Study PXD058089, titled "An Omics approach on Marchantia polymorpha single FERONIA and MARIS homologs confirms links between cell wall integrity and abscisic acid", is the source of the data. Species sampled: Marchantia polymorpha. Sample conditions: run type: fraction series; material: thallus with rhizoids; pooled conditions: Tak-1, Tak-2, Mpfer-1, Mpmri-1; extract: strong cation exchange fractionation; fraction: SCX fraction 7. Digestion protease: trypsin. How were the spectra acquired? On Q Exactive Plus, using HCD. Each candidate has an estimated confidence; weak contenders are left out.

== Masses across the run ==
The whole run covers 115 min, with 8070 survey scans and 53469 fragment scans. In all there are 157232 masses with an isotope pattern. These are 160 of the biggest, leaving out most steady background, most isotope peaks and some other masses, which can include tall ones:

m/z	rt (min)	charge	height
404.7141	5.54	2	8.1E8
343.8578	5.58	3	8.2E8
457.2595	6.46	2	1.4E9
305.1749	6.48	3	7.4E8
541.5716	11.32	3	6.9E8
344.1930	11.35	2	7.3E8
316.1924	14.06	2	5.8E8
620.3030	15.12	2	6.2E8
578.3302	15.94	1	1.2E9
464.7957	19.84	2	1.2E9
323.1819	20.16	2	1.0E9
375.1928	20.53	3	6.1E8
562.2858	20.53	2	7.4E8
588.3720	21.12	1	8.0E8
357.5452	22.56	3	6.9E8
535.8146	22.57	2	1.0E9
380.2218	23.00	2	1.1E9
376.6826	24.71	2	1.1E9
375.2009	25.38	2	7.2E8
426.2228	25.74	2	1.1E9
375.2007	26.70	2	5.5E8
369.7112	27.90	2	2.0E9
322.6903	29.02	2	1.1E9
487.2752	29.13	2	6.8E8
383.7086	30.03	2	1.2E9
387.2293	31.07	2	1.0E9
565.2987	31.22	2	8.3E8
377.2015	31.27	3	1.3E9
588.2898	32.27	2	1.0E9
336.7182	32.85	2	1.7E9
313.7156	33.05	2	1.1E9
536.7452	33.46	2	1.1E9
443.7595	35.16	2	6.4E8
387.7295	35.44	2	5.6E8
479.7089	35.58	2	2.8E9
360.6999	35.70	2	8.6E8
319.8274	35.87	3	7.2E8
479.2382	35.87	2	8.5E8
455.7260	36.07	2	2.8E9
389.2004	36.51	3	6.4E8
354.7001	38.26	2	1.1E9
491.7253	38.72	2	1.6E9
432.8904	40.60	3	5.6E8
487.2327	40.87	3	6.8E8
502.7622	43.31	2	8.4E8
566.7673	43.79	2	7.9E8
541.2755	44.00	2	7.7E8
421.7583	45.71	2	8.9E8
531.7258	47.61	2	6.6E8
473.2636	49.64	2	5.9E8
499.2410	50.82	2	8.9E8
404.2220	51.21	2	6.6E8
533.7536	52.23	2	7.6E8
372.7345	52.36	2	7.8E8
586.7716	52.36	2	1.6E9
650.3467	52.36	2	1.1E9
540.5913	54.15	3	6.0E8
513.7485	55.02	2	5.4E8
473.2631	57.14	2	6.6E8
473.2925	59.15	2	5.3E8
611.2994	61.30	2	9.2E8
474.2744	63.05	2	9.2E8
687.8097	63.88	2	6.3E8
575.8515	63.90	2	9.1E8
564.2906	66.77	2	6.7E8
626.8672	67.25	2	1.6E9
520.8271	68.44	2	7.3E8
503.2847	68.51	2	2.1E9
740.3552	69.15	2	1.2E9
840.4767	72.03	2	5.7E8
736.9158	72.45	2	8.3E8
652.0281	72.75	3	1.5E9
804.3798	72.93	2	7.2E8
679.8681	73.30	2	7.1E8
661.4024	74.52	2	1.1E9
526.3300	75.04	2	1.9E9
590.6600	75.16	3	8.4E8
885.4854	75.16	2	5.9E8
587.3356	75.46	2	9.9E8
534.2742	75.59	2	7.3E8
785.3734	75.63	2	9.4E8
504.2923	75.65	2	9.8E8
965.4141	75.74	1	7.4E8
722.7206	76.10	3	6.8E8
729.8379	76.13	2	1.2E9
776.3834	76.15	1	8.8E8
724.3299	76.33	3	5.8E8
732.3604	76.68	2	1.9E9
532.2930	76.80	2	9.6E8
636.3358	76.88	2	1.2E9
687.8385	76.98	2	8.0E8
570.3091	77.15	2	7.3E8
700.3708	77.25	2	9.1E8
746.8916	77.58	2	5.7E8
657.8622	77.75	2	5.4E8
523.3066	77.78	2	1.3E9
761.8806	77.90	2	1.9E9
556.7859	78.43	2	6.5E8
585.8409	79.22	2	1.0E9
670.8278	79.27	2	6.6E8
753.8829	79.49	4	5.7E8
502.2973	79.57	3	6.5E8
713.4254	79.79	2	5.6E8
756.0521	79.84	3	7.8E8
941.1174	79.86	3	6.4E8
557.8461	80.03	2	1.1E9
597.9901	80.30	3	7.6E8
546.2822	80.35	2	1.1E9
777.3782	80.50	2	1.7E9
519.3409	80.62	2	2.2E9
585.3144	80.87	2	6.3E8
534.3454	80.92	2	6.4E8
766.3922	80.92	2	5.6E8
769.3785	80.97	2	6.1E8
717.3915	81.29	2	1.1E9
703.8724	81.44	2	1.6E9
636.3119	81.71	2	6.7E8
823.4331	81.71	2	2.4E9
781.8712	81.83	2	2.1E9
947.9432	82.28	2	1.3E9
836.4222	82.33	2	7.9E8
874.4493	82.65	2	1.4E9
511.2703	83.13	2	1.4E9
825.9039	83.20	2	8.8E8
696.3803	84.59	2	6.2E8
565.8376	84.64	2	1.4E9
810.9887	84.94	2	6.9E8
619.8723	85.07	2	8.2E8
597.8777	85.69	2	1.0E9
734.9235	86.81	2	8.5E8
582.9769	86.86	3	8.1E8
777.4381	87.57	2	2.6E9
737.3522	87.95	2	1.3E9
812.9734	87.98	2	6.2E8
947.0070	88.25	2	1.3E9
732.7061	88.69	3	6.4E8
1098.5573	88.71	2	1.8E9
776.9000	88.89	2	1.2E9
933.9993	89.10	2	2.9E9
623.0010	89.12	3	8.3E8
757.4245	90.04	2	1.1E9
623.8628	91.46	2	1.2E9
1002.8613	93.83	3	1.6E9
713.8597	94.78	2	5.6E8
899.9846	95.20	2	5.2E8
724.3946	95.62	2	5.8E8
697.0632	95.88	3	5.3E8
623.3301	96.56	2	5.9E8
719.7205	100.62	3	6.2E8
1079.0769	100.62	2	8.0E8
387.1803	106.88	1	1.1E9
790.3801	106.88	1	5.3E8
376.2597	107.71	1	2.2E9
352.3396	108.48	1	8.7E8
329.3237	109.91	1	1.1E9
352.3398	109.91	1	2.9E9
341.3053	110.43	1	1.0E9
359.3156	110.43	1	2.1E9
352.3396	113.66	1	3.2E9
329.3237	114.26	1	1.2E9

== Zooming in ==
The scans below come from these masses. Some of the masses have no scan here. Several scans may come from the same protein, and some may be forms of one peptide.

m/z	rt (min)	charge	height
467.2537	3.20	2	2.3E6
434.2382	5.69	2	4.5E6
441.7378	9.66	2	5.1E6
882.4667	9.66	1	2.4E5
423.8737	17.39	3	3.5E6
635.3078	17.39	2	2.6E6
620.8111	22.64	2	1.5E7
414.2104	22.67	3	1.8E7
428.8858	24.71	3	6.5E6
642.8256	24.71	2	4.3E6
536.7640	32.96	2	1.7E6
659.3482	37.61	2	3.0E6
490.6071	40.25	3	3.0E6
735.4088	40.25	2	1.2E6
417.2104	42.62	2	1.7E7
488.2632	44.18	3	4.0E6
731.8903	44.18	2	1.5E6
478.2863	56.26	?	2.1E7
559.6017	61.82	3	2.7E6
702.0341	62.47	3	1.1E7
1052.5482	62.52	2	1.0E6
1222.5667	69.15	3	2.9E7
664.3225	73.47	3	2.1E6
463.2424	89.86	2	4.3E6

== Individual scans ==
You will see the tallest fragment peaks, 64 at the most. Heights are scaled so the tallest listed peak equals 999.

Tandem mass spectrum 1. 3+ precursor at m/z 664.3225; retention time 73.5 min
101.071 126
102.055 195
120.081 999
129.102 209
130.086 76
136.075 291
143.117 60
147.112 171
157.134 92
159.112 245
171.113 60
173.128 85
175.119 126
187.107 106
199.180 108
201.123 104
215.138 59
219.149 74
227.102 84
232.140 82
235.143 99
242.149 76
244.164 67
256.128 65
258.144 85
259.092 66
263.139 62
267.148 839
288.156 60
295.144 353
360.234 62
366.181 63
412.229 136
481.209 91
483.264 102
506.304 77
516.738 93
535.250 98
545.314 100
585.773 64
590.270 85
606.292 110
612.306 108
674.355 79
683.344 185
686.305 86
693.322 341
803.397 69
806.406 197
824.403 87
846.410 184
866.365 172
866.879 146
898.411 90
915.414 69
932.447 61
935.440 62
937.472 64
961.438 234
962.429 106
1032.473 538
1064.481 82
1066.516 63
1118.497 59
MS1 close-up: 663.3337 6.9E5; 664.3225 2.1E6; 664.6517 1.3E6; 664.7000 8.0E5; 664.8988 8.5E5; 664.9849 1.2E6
First choice: GKDANEALQEEISAMQEK (90%)
Protein: Uncharacterized protein (AXG93_4242s1160, A0A176VVL7)
Marked peaks: y6 at 693.322; y1-H2O at 129.102; y7 at 806.406; imm(E) at 102.055; y1 at 147.112; imm(Q) at 101.071; y5 at 606.292; y4 at 535.250; b7 at 686.305; y2-H2O at 258.144; y9 at 1064.481; y1-NH3 at 130.086; y8 at 935.440

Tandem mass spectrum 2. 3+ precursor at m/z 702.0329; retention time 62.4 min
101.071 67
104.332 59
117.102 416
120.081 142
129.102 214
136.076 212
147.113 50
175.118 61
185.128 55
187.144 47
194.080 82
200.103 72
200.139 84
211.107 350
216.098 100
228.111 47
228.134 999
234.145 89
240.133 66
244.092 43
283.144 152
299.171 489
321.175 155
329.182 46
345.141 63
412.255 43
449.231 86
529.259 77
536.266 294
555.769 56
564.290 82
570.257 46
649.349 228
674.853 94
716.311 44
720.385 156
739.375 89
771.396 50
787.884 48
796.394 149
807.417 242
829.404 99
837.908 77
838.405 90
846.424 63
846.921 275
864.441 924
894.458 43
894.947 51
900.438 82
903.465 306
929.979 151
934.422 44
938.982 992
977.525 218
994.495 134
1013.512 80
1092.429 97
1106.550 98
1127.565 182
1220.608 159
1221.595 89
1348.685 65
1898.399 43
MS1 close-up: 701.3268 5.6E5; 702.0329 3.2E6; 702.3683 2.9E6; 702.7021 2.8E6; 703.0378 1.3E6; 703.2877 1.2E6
First choice: VQALTNEKNEIGSALSQSSK (99%)
Protein: Uncharacterized protein (AXG93_4242s1160, A0A176VVL7)
Marked peaks: b2 at 228.134; y18²⁺ at 938.982; y9 at 864.441; b3 at 299.171; b2-NH3 at 211.107; y17²⁺ at 903.465; y5 at 536.266; y16²⁺ at 846.921; y8 at 807.417; y6 at 649.349; y10 at 977.525; y1-H2O at 129.102; b10 at 1127.565; y12 at 1220.608; y7 at 720.385; y3 at 321.175; y18-H2O²⁺ at 929.979; y15²⁺ at 796.394; y19-NH3²⁺ at 994.495; internal TN at 216.098; y13²⁺ at 674.853; y16-NH3²⁺ at 838.405; y14²⁺ at 739.375; y2 at 234.145; y4 at 449.231; a2 at 200.139; b10²⁺ at 564.290; y16-H2O²⁺ at 837.908; internal QA at 200.103; imm(Q) at 101.071; internal TNE at 345.141; y9-H2O at 846.424; b10-NH3²⁺ at 555.769; internal AL at 185.128; y17-NH3²⁺ at 894.947; y1 at 147.113; y15-NH3²⁺ at 787.884; internal LTN at 329.182; y17-H2O²⁺ at 894.458; internal NE at 244.092; b4 at 412.255

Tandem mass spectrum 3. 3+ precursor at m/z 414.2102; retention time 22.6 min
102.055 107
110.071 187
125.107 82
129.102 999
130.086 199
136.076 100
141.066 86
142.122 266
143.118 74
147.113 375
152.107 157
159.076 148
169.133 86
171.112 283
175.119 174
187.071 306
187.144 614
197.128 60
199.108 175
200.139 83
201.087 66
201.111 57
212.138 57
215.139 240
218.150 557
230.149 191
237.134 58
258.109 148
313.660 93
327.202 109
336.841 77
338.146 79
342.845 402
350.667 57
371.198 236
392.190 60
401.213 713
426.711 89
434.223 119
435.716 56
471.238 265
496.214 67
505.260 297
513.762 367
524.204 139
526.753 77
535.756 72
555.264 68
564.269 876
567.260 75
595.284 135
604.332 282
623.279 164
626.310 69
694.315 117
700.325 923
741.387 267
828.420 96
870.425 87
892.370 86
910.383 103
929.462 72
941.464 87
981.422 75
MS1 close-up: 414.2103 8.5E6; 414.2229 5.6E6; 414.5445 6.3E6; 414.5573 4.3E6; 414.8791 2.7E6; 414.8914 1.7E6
First choice: IGEAEHVASEAK (99%)
Protein: Uncharacterized protein (AXG93_4242s1160, A0A176VVL7)
Marked peaks: y1-H2O at 129.102; y11²⁺ at 564.269; y2 at 218.150; y1 at 147.113; y5 at 505.260; b2 at 171.112; y6 at 604.332; y7 at 741.387; y9²⁺ at 471.238; y1-NH3 at 130.086; imm(H) at 110.071; internal GEA at 258.109; y4 at 434.223; imm(E) at 102.055; y8-H2O²⁺ at 426.711; y8 at 870.425; y9 at 941.464; y2-H2O at 200.139; internal AEH at 338.146; y10-H2O²⁺ at 526.753; a2 at 143.118; y10²⁺ at 535.756; y11-H2O²⁺ at 555.264; y8²⁺ at 435.716
Another precursor seems to contribute: LTPTKPSDPER/3 at m/z 414.22, with y1 at 175.119; b2 at 215.139; y3 at 401.213; y6 at 700.325; y7 at 828.420; y8 at 929.462

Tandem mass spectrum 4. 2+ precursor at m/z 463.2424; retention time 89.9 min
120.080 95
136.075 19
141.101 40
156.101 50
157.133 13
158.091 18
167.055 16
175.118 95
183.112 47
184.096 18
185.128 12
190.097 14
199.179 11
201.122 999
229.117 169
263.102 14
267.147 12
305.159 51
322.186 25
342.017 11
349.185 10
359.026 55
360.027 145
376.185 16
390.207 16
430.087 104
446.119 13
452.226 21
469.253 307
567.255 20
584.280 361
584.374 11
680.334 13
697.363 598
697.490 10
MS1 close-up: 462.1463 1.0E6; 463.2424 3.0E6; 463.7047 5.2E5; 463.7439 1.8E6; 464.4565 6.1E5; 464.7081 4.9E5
First choice: DIIDFFR (99%)
Protein: RRM domain-containing protein (Mp_6g00920, A0AAF6BM81)
Marked peaks: a2 at 201.122; y5 at 697.363; y4 at 584.280; y3 at 469.253; b2 at 229.117; y1 at 175.118; imm(F) at 120.080; y2-NH3 at 305.159; y2 at 322.186; y3-NH3 at 452.226; y4-NH3 at 567.255; y1-NH3 at 158.091; internal IDF at 376.185; internal DF at 263.102; y5-NH3 at 680.334; y5²⁺ at 349.185

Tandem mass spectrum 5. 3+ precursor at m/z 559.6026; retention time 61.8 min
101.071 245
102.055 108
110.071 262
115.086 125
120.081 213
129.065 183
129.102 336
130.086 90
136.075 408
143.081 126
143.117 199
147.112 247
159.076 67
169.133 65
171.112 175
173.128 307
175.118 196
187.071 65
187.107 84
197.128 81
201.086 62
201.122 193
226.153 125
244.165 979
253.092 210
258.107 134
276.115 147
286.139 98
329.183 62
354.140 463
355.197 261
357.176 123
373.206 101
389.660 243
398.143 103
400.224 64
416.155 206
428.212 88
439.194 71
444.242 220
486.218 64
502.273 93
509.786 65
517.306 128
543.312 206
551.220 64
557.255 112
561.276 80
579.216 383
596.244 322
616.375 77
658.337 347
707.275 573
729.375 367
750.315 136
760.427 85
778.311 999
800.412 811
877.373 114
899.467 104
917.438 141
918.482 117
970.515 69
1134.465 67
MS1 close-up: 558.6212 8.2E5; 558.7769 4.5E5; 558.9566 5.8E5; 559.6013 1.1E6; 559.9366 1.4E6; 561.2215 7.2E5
First choice: HDYYQAVAADVAEPK (99%)
Protein: RRM domain-containing protein (Mp_6g00920, A0AAF6BM81)
Marked peaks: b6 at 778.311; y2 at 244.165; y8 at 800.412; b5 at 707.275; b5²⁺ at 354.140; imm(Y) at 136.075; b4 at 579.216; y7 at 729.375; y6 at 658.337; y1-H2O at 129.102; imm(H) at 110.071; y3-H2O at 355.197; y1 at 147.112; imm(Q) at 101.071; b6²⁺ at 389.660; y4 at 444.242; b2 at 253.092; y5 at 543.312; b3 at 416.155; internal AV-CO at 143.117; internal AV at 171.112; a6 at 750.315; internal AAD at 258.107; internal AA at 143.081; y2-H2O at 226.153; internal AA-CO at 115.086; internal VAAD at 357.176; b7 at 877.373; imm(E) at 102.055; b3-H2O at 398.143; y3 at 373.206; internal ADV at 286.139; y1-NH3 at 130.086; y3²⁺ at 187.107; b7²⁺ at 439.194; y10 at 970.515; internal AD-CO at 159.076; internal AD at 187.071; a4 at 551.220; internal AE at 201.086

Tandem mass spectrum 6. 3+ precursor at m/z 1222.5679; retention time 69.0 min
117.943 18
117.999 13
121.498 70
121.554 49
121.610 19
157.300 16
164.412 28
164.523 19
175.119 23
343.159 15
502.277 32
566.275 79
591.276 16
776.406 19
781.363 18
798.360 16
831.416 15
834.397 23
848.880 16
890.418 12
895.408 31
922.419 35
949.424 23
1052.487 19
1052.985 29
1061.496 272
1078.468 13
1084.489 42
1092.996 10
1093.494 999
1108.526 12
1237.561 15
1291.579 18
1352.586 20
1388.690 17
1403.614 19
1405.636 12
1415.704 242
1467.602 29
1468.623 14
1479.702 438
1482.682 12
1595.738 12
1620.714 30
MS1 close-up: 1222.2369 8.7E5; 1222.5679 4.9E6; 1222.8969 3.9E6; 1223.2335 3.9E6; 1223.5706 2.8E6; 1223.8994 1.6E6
First choice: no confident match

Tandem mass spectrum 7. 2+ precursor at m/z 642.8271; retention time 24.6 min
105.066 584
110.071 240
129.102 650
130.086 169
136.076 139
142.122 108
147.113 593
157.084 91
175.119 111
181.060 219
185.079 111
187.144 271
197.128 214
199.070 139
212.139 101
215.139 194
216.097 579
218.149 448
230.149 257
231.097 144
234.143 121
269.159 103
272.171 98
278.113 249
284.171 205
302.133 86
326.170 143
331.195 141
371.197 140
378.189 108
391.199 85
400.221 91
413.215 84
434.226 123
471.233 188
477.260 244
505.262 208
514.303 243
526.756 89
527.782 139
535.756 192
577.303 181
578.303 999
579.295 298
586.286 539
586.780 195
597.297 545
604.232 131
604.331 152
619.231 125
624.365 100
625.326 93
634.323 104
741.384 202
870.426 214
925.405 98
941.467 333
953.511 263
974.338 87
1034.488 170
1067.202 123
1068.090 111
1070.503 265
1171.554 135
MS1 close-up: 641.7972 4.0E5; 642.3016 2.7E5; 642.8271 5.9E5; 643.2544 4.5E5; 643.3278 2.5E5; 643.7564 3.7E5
First choice: ITEAEHVASEAK (99%)
Protein: Uncharacterized protein (AXG93_4242s1160, A0A176VVL7)
Marked peaks: y1-H2O at 129.102; y1 at 147.113; y11²⁺ at 586.286; y2 at 218.149; y9 at 941.467; a2 at 187.144; y10 at 1070.503; imm(H) at 110.071; b2-H2O at 197.128; y8 at 870.426; y5 at 505.262; y7 at 741.384; b2 at 215.139; y10²⁺ at 535.756; y9²⁺ at 471.233; y1-NH3 at 130.086; y6 at 604.331; b3-H2O at 326.170; y7²⁺ at 371.197; y11 at 1171.554; y4 at 434.226; parent-NH3²⁺ at 634.323; y10-H2O²⁺ at 526.756; internal TEA at 302.133

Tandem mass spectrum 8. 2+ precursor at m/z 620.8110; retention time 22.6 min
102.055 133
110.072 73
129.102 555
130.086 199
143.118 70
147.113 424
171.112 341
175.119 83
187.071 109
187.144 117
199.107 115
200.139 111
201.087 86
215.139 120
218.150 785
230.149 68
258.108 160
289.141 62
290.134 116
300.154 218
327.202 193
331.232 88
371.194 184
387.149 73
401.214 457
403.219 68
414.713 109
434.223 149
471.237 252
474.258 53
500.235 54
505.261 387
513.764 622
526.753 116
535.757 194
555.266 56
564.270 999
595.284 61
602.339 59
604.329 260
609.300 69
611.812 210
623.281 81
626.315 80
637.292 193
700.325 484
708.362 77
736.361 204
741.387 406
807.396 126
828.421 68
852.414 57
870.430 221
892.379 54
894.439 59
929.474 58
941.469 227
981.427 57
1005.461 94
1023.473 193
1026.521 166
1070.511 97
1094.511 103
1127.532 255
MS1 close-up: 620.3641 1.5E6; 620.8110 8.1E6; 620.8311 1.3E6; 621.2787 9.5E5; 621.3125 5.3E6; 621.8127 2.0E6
The same neutral mass as scan 3, in a different charge state and at about the same time. Recurring here: that scan's y5, y6, y7, y8, y9, y9²⁺, y10²⁺ and y11²⁺.
First choice: IGEAEHVASEAK (99%)
Protein: Uncharacterized protein (AXG93_4242s1160, A0A176VVL7)
Marked peaks: y11²⁺ at 564.270; y2 at 218.150; y1-H2O at 129.102; y1 at 147.113; y7 at 741.387; y5 at 505.261; b2 at 171.112; y6 at 604.329; y11 at 1127.532; y9²⁺ at 471.237; y9 at 941.469; y8 at 870.430; b3 at 300.154; b7 at 736.361; y1-NH3 at 130.086; y10²⁺ at 535.757; b6 at 637.292; b10 at 1023.473; b4 at 371.194; internal GEA at 258.108; y4 at 434.223; imm(E) at 102.055; b8 at 807.396; y10-H2O²⁺ at 526.753; y2-H2O at 200.139; internal GE at 187.071; b11 at 1094.511; y10 at 1070.511; b10-H2O at 1005.461; internal EA at 201.087; a7 at 708.362; imm(H) at 110.072; internal GEAE at 387.149; a2 at 143.118; a6 at 609.300; b9 at 894.439; y8-H2O at 852.414; y11-H2O²⁺ at 555.266; b5 at 500.235

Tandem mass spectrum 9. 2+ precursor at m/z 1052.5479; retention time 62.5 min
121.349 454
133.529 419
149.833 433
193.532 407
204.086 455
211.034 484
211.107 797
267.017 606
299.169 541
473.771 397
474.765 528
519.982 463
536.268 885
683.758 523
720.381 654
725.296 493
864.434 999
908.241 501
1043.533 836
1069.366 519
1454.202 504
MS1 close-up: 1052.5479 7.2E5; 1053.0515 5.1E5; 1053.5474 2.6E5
Same neutral mass as scan 2, at another charge and at about the same time. Shared peaks include that scan's b3, y5, y7 and y9.
First choice: VQALTNEKNEIGSALSQSSK (60%)
Protein: Uncharacterized protein (AXG93_4242s1160, A0A176VVL7), if the peptide is right
Marked peaks: y9 at 864.434; y5 at 536.268; parent-H2O²⁺ at 1043.533; b2-NH3 at 211.107; y7 at 720.381; b3 at 299.169

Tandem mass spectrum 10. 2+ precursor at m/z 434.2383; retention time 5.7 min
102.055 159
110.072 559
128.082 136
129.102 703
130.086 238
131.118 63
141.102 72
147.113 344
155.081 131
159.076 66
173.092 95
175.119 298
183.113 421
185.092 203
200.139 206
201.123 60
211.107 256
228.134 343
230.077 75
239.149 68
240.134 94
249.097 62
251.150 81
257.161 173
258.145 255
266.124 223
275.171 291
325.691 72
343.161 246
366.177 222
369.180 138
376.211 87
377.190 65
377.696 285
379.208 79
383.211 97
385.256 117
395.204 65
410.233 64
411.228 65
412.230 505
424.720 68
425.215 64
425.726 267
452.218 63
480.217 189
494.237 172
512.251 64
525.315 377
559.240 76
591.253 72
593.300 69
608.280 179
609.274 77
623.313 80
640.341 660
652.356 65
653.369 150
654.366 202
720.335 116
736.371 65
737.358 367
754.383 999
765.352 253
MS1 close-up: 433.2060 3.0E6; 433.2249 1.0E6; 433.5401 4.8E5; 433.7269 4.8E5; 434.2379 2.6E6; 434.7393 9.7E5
First choice: LNDLHQK (98%)
Protein: Uncharacterized protein (AXG93_4242s1160, A0A176VVL7)
Marked peaks: y6 at 754.383; y1-H2O at 129.102; y5 at 640.341; imm(H) at 110.072; y3 at 412.230; y4 at 525.315; y6-NH3 at 737.358; y1 at 147.113; b2 at 228.134; y2 at 275.171; y6²⁺ at 377.696; parent-NH3²⁺ at 425.726; b2-NH3 at 211.107; y2-NH3 at 258.145; b3 at 343.161; y1-NH3 at 130.086; internal HQ at 266.124; internal DLH at 366.177; a2 at 200.139; internal NDLH at 480.217; y2-H2O at 257.161; internal DLHQ at 494.237; y6-NH3²⁺ at 369.180; internal LH at 251.150; y5-NH3 at 623.313; internal LHQ at 379.208; internal ND at 230.077; b5 at 593.300; y3-NH3 at 395.204; y6-H2O at 736.371

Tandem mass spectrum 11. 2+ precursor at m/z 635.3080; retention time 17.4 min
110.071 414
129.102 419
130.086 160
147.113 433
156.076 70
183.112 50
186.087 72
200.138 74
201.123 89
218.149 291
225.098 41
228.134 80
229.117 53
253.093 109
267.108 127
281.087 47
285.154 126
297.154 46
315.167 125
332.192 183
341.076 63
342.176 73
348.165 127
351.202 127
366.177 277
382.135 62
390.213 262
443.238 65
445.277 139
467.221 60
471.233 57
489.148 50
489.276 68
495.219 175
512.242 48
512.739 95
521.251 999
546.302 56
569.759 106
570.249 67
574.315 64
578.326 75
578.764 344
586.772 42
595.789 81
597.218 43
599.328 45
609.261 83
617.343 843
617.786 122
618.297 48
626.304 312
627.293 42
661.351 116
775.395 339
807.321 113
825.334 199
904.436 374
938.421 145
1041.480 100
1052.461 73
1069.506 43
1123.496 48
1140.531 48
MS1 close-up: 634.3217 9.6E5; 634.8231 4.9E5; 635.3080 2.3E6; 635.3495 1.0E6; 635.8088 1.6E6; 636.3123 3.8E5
First choice: LDHENSELNAK (99%)
Protein: Uncharacterized protein (AXG93_4242s1160, A0A176VVL7)
Marked peaks: y9²⁺ at 521.251; y1 at 147.113; y1-H2O at 129.102; imm(H) at 110.071; y8 at 904.436; y10²⁺ at 578.764; y7 at 775.395; parent-H2O²⁺ at 626.304; y2 at 218.149; b3 at 366.177; b7 at 825.334; y3 at 332.192; b4 at 495.219; y1-NH3 at 130.086; b8 at 938.421; y4 at 445.277; internal HE at 267.108; b3-H2O at 348.165; y3-NH3 at 315.167; y6 at 661.351; b7-H2O at 807.321; internal DH at 253.093; y10-H2O²⁺ at 569.759; y9-NH3²⁺ at 512.739; a2 at 201.123; b5 at 609.261; internal LN at 228.134; y2-H2O at 200.138; b9 at 1052.461; internal NA at 186.087; y10-NH3²⁺ at 570.249; y5 at 574.315; internal DHE at 382.135; a4 at 467.221; b2 at 229.117; y9-H2O²⁺ at 512.242; b10 at 1123.496; internal DH-CO at 225.098

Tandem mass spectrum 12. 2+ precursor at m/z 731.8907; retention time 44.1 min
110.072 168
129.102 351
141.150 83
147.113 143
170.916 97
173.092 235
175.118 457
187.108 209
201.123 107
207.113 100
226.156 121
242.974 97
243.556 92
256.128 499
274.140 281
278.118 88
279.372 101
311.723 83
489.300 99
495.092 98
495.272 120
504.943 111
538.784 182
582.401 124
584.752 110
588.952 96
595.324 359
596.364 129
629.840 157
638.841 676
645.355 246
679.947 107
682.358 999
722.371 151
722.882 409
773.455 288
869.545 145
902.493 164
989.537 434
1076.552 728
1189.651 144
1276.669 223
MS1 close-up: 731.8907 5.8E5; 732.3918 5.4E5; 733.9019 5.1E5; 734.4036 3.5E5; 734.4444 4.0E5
First choice: VSSLSSEKEVLER (99%)
Protein: Uncharacterized protein (AXG93_4242s1160, A0A176VVL7)
Marked peaks: y12²⁺ at 682.358; y9 at 1076.552; y11²⁺ at 638.841; b3-H2O at 256.128; y1 at 175.118; y8 at 989.537; parent-H2O²⁺ at 722.882; y10²⁺ at 595.324; y6 at 773.455; b3 at 274.140; y5 at 645.355; y11 at 1276.669; b2 at 187.108; y9²⁺ at 538.784; y7 at 902.493; y11-H2O²⁺ at 629.840; y10 at 1189.651; y8²⁺ at 495.272; internal SL at 201.123

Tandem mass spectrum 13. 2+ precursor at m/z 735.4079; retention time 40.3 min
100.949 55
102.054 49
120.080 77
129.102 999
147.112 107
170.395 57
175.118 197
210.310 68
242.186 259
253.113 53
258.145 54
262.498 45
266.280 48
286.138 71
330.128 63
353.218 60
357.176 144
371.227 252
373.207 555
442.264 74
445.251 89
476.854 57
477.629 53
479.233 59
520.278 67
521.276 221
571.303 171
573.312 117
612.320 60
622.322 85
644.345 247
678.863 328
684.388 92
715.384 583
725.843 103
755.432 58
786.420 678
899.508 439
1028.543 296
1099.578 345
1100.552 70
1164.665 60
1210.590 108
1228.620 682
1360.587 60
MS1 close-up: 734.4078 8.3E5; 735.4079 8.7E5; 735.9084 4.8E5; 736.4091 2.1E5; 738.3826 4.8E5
First choice: IKEAELAAAQAQAR (99%)
Protein: Uncharacterized protein (AXG93_4242s1160, A0A176VVL7)
Marked peaks: y12 at 1228.620; y8 at 786.420; y7 at 715.384; y9 at 899.508; y11 at 1099.578; y13²⁺ at 678.863; y10 at 1028.543; b2 at 242.186; b3 at 371.227; y6 at 644.345; y1 at 175.118; b5 at 571.303; y5 at 573.312; b6 at 684.388; y4 at 445.251; b4 at 442.264; internal EAE at 330.128; b3-H2O at 353.218; b7 at 755.432; internal KE at 258.145; imm(E) at 102.054

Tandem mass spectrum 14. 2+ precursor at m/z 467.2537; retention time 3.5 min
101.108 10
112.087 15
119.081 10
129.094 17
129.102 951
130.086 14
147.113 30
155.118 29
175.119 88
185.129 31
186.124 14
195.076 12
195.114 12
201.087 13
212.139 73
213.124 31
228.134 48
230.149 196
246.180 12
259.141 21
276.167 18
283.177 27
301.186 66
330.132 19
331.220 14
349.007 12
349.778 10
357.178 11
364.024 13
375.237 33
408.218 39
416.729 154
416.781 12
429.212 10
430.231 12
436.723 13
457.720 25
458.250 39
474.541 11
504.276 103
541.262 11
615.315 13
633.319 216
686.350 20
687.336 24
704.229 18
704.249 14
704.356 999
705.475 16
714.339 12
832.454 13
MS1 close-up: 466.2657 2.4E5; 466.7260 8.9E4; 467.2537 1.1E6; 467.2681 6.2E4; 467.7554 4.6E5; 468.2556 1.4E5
First choice: TKAEEVTR (99%)
Protein: Uncharacterized protein (AXG93_4242s1160, A0A176VVL7)
Marked peaks: y6 at 704.356; y5 at 633.319; b2 at 230.149; y7²⁺ at 416.729; y4 at 504.276; y1 at 175.119; b2-H2O at 212.139; b3 at 301.186; y7-NH3²⁺ at 408.218; parent-H2O²⁺ at 458.250; y3 at 375.237; b2-NH3 at 213.124; b3-H2O at 283.177; y6-NH3 at 687.336; y2-NH3 at 259.141; y6-H2O at 686.350; internal AEE at 330.132; y2 at 276.167; imm(R-NH3) at 112.087; internal AE at 201.087; y5-H2O at 615.315; y7 at 832.454; b4 at 430.231; b5-H2O at 541.262; imm(K) at 101.108

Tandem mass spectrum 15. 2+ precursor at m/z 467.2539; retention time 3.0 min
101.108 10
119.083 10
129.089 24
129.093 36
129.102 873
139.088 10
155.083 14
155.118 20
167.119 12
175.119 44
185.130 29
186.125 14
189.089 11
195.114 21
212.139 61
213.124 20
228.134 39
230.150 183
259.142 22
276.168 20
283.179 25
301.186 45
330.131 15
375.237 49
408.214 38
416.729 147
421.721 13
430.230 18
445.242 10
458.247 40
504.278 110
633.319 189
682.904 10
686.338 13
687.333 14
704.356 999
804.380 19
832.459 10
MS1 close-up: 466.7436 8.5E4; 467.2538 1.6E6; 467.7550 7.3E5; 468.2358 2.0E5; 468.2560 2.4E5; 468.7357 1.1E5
The same precursor as scan 14. Shared peaks include that scan's y1, y2, y3, y4, y5, y6, y7 and y7²⁺.
First choice: TKAEEVTR (99%)
Protein: Uncharacterized protein (AXG93_4242s1160, A0A176VVL7)
Marked peaks: y6 at 704.356; y5 at 633.319; b2 at 230.150; y7²⁺ at 416.729; y4 at 504.278; b2-H2O at 212.139; y3 at 375.237; b3 at 301.186; y1 at 175.119; parent-H2O²⁺ at 458.247; y7-NH3²⁺ at 408.214; b3-H2O at 283.179; y2-NH3 at 259.142; y2 at 276.168; b2-NH3 at 213.124; b4 at 430.230; internal AEE at 330.131; y6-NH3 at 687.333; imm(K) at 101.108; y7 at 832.459

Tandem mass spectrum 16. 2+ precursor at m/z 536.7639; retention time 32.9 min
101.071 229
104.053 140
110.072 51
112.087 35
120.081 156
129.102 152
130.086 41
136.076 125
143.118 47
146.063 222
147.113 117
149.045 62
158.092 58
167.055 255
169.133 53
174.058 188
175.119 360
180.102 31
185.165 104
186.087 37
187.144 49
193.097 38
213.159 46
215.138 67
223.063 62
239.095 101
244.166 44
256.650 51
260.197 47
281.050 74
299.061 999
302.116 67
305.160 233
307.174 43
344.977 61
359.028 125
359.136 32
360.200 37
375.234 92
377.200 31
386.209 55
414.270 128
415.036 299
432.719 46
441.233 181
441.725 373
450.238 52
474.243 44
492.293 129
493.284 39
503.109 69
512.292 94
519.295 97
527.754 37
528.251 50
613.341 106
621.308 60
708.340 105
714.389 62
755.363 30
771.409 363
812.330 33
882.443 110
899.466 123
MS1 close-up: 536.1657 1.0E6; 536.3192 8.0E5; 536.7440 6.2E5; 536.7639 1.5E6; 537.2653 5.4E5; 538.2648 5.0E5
First choice: [+42.0106]-MQGTTHSLR (99%)
Protein: RRM domain-containing protein (Mp_6g00920, A0AAF6BM81)
Marked peaks: y8-NH3²⁺ at 441.725; y7 at 771.409; y1 at 175.119; imm(Q) at 101.071; a1 at 146.063; b1 at 174.058; y8-H2O²⁺ at 441.233; imm(M) at 104.053; y8 at 899.466; y8-NH3 at 882.443; y5 at 613.341; y4 at 512.292; y3 at 375.234; b2 at 302.116; y6 at 714.389; y1-NH3 at 158.092; y7²⁺ at 386.209; y8²⁺ at 450.238; y4²⁺ at 256.650; imm(H) at 110.072; parent-NH3²⁺ at 528.251; y5²⁺ at 307.174; parent-H2O²⁺ at 527.754; imm(R-NH3) at 112.087; b3 at 359.136; y7-H2O²⁺ at 377.200
Another precursor seems to contribute: GSGYSFNGAGR/2 at m/z 536.74, with y4 at 360.200; y5 at 474.243; y6 at 621.308; y7 at 708.340

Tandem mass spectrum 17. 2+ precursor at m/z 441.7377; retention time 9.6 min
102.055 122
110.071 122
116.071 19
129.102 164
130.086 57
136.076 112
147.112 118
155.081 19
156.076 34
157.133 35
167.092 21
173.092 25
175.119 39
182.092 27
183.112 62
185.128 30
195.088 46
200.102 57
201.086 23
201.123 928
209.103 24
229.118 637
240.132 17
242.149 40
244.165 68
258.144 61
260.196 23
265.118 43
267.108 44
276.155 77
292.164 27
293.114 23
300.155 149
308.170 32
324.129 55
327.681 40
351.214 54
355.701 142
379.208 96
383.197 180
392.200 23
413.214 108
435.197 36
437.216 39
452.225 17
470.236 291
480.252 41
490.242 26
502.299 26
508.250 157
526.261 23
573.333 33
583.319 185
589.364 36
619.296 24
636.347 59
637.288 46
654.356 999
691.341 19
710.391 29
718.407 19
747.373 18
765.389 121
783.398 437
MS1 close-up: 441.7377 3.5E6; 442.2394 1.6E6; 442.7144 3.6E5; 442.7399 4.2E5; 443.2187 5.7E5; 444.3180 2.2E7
First choice: VEALGHEK (99%)
Protein: Uncharacterized protein (AXG93_4242s1160, A0A176VVL7)
Marked peaks: y6 at 654.356; a2 at 201.123; b2 at 229.118; y7 at 783.398; y4 at 470.236; y5 at 583.319; y7-H2O²⁺ at 383.197; y1-H2O at 129.102; b3 at 300.155; imm(H) at 110.071; imm(E) at 102.055; y7-H2O at 765.389; y1 at 147.112; y3 at 413.214; internal ALGH at 379.208; y2 at 276.155; y2-H2O at 258.144; y6-H2O at 636.347; y1-NH3 at 130.086; internal GHE at 324.129; internal GH at 195.088; internal HE at 267.108; internal ALG at 242.149; y6²⁺ at 327.681; internal LGHE at 437.216; internal AL-CO at 157.133; internal LGH at 308.170; internal AL at 185.128; y5²⁺ at 292.164; internal EA-CO at 173.092; internal EA at 201.086; y7²⁺ at 392.200; internal GH-CO at 167.092; y4-H2O at 452.225

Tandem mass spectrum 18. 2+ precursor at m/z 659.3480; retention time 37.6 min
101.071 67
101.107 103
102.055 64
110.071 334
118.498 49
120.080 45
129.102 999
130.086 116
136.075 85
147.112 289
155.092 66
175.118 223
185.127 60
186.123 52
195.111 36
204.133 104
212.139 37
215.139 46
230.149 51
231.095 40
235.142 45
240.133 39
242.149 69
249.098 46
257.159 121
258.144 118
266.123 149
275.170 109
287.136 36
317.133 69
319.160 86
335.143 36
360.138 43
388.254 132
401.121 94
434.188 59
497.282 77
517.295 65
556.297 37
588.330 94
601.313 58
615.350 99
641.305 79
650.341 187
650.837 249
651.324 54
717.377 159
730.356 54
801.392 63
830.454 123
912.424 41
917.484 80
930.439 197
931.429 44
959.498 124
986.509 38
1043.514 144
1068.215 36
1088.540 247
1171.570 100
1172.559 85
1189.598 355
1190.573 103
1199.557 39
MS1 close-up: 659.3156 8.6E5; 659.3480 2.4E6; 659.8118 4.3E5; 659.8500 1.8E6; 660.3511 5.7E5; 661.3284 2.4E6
First choice: KTEELEAELQK (99%)
Protein: Uncharacterized protein (AXG93_4242s1160, A0A176VVL7)
Marked peaks: y1-H2O at 129.102; y10 at 1189.598; y1 at 147.112; parent-NH3²⁺ at 650.837; y9 at 1088.540; b8 at 930.439; parent-H2O²⁺ at 650.341; y6 at 717.377; b9 at 1043.514; y3 at 388.254; y8 at 959.498; y7 at 830.454; y2-H2O at 257.159; y2-NH3 at 258.144; y1-NH3 at 130.086; y2 at 275.170; a1 at 101.107; b10 at 1171.570; y5 at 588.330; y10-NH3 at 1172.559; internal LQ at 242.149; imm(Q) at 101.071; y4 at 517.295; imm(E) at 102.055; b7 at 801.392; b5 at 601.313; b6 at 730.356; b2 at 230.149; internal TEE at 360.138; b8-H2O at 912.424; internal TE at 231.095; b2-H2O at 212.139

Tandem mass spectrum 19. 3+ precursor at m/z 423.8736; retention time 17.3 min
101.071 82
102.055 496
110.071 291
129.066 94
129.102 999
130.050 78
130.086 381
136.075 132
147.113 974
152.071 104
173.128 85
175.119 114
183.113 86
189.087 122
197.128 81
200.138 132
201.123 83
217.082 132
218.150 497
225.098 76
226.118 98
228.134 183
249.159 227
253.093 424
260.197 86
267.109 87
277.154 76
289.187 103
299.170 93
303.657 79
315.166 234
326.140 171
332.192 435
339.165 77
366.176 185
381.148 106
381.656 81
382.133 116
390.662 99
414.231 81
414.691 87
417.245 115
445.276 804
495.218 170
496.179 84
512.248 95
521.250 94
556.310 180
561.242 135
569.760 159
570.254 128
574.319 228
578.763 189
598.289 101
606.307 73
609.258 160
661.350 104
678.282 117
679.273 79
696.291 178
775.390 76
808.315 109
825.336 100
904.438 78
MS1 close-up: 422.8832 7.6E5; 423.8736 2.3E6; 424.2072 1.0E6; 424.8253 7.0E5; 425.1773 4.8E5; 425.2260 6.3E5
The same neutral mass as scan 11, in a different charge state and at about the same time. Shared peaks include that scan's y3, y4, y5, y6, y7, y8, y9²⁺ and y10²⁺.
First choice: LDHENSELNAK (99%)
Protein: Uncharacterized protein (AXG93_4242s1160, A0A176VVL7)
Marked peaks: y1-H2O at 129.102; y1 at 147.113; y4 at 445.276; y2 at 218.150; imm(E) at 102.055; y3 at 332.192; internal DH at 253.093; y1-NH3 at 130.086; imm(H) at 110.071; y3-NH3 at 315.166; y5 at 574.319; y10²⁺ at 578.763; b3 at 366.176; internal LN at 228.134; y5-H2O at 556.310; b6 at 696.291; b4 at 495.218; b5 at 609.258; y10-H2O²⁺ at 569.760; internal SE at 217.082; y2-H2O at 200.138; y10-NH3²⁺ at 570.254; internal SE-CO at 189.087; b6-H2O at 678.282; internal DHE at 382.133; b7-NH3 at 808.315; internal HEN at 381.148; y6 at 661.350; b7 at 825.336; y9-H2O²⁺ at 512.248; y9²⁺ at 521.250; internal LNA at 299.170; internal HE at 267.109; internal DHEN at 496.179; a2 at 201.123; b6-NH3 at 679.273; y8 at 904.438; internal DH-CO at 225.098; y7 at 775.390

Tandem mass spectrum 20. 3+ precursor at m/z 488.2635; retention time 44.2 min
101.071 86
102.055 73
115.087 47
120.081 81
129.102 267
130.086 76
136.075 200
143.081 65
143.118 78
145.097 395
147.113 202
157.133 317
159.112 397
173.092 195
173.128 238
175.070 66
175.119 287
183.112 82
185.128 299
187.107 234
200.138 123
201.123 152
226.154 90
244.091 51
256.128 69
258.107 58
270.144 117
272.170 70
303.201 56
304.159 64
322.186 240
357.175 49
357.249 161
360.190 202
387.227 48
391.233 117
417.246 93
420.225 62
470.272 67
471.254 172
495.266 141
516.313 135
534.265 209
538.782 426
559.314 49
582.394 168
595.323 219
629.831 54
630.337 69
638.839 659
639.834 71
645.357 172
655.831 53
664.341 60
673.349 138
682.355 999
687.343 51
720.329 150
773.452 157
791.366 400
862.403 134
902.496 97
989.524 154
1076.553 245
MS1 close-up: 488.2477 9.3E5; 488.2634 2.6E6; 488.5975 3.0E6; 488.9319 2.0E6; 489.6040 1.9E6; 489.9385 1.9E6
The same neutral mass as scan 12, at another charge and at about the same time. Shared peaks include scan 12's y7, y8, y8²⁺, y9, y9²⁺, y10²⁺, y11²⁺ and y12²⁺.
First choice: VSSLSSEKEVLER (99%)
Protein: Uncharacterized protein (AXG93_4242s1160, A0A176VVL7)
Marked peaks: y12²⁺ at 682.355; y11²⁺ at 638.839; y9²⁺ at 538.782; a2 at 159.112; y1 at 175.119; y9 at 1076.553; internal SL-CO at 173.128; b2 at 187.107; y10²⁺ at 595.323; y5 at 645.357; y6 at 773.452; y8 at 989.524; internal SL at 201.123; y8²⁺ at 495.266; y12-H2O²⁺ at 673.349; y4 at 516.313; y7 at 902.496; y3 at 417.246; internal SL-H2O at 183.112; imm(E) at 102.055; y11-H2O²⁺ 13C at 630.337; b3-H2O at 256.128; internal SS at 175.070; y2 at 304.159; y11-H2O²⁺ at 629.831; b4 at 387.227
Another precursor seems to contribute: LAAGEPDFR/2 at m/z 488.25, with b2 at 185.128; y2 at 322.186; y4 at 534.265; y6 at 720.329; y7 at 791.366; y8 at 862.403

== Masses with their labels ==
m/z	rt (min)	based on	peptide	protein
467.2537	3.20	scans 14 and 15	TKAEEVTR	Uncharacterized protein (A0A176VVL7)
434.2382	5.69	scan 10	LNDLHQK	Uncharacterized protein (A0A176VVL7)
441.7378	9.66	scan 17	VEALGHEK	Uncharacterized protein (A0A176VVL7)
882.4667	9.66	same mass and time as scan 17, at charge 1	VEALGHEK	Uncharacterized protein (A0A176VVL7)
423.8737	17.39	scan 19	LDHENSELNAK	Uncharacterized protein (A0A176VVL7)
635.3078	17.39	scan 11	LDHENSELNAK	Uncharacterized protein (A0A176VVL7)
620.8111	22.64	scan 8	IGEAEHVASEAK	Uncharacterized protein (A0A176VVL7)
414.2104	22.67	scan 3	IGEAEHVASEAK	Uncharacterized protein (A0A176VVL7)
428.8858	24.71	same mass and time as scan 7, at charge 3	ITEAEHVASEAK	Uncharacterized protein (A0A176VVL7)
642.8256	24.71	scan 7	ITEAEHVASEAK	Uncharacterized protein (A0A176VVL7)
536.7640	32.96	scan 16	[+42.0106]-MQGTTHSLR	RRM domain-containing protein (A0AAF6BM81)
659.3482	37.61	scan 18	KTEELEAELQK	Uncharacterized protein (A0A176VVL7)
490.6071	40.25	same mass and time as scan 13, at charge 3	IKEAELAAAQAQAR	Uncharacterized protein (A0A176VVL7)
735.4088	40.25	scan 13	IKEAELAAAQAQAR	Uncharacterized protein (A0A176VVL7)
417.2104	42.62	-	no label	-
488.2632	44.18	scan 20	VSSLSSEKEVLER	Uncharacterized protein (A0A176VVL7)
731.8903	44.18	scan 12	VSSLSSEKEVLER	Uncharacterized protein (A0A176VVL7)
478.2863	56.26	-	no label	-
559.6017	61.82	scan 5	HDYYQAVAADVAEPK	RRM domain-containing protein (A0AAF6BM81)
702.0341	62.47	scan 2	VQALTNEKNEIGSALSQSSK	Uncharacterized protein (A0A176VVL7)
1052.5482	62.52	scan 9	VQALTNEKNEIGSALSQSSK (uncertain)	Uncharacterized protein (A0A176VVL7), if the peptide is right
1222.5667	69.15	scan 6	no label	-
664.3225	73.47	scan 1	GKDANEALQEEISAMQEK	Uncharacterized protein (A0A176VVL7)
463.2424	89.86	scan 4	DIIDFFR	RRM domain-containing protein (A0AAF6BM81)

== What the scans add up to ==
- Scans 1, 2, 3, 7, 8, 10, 11, 12, 13, 14, 15, 17, 18, 19 and 20: 11 peptides of Uncharacterized protein (AXG93_4242s1160, A0A176VVL7). These scans cover residues 498-517, 540-551, 638-649, 652-659, 708-720, 736-749, 774-780, 802-812, 918-935, 1002-1012 and 1053-1060 of its 1234 residues. Scan 9 may belong here too.
- Scans 4, 5 and 16: 3 peptides of RRM domain-containing protein (Mp_6g00920, A0AAF6BM81). These scans cover residues 1-9, 152-166 and 205-211 of its 278 residues.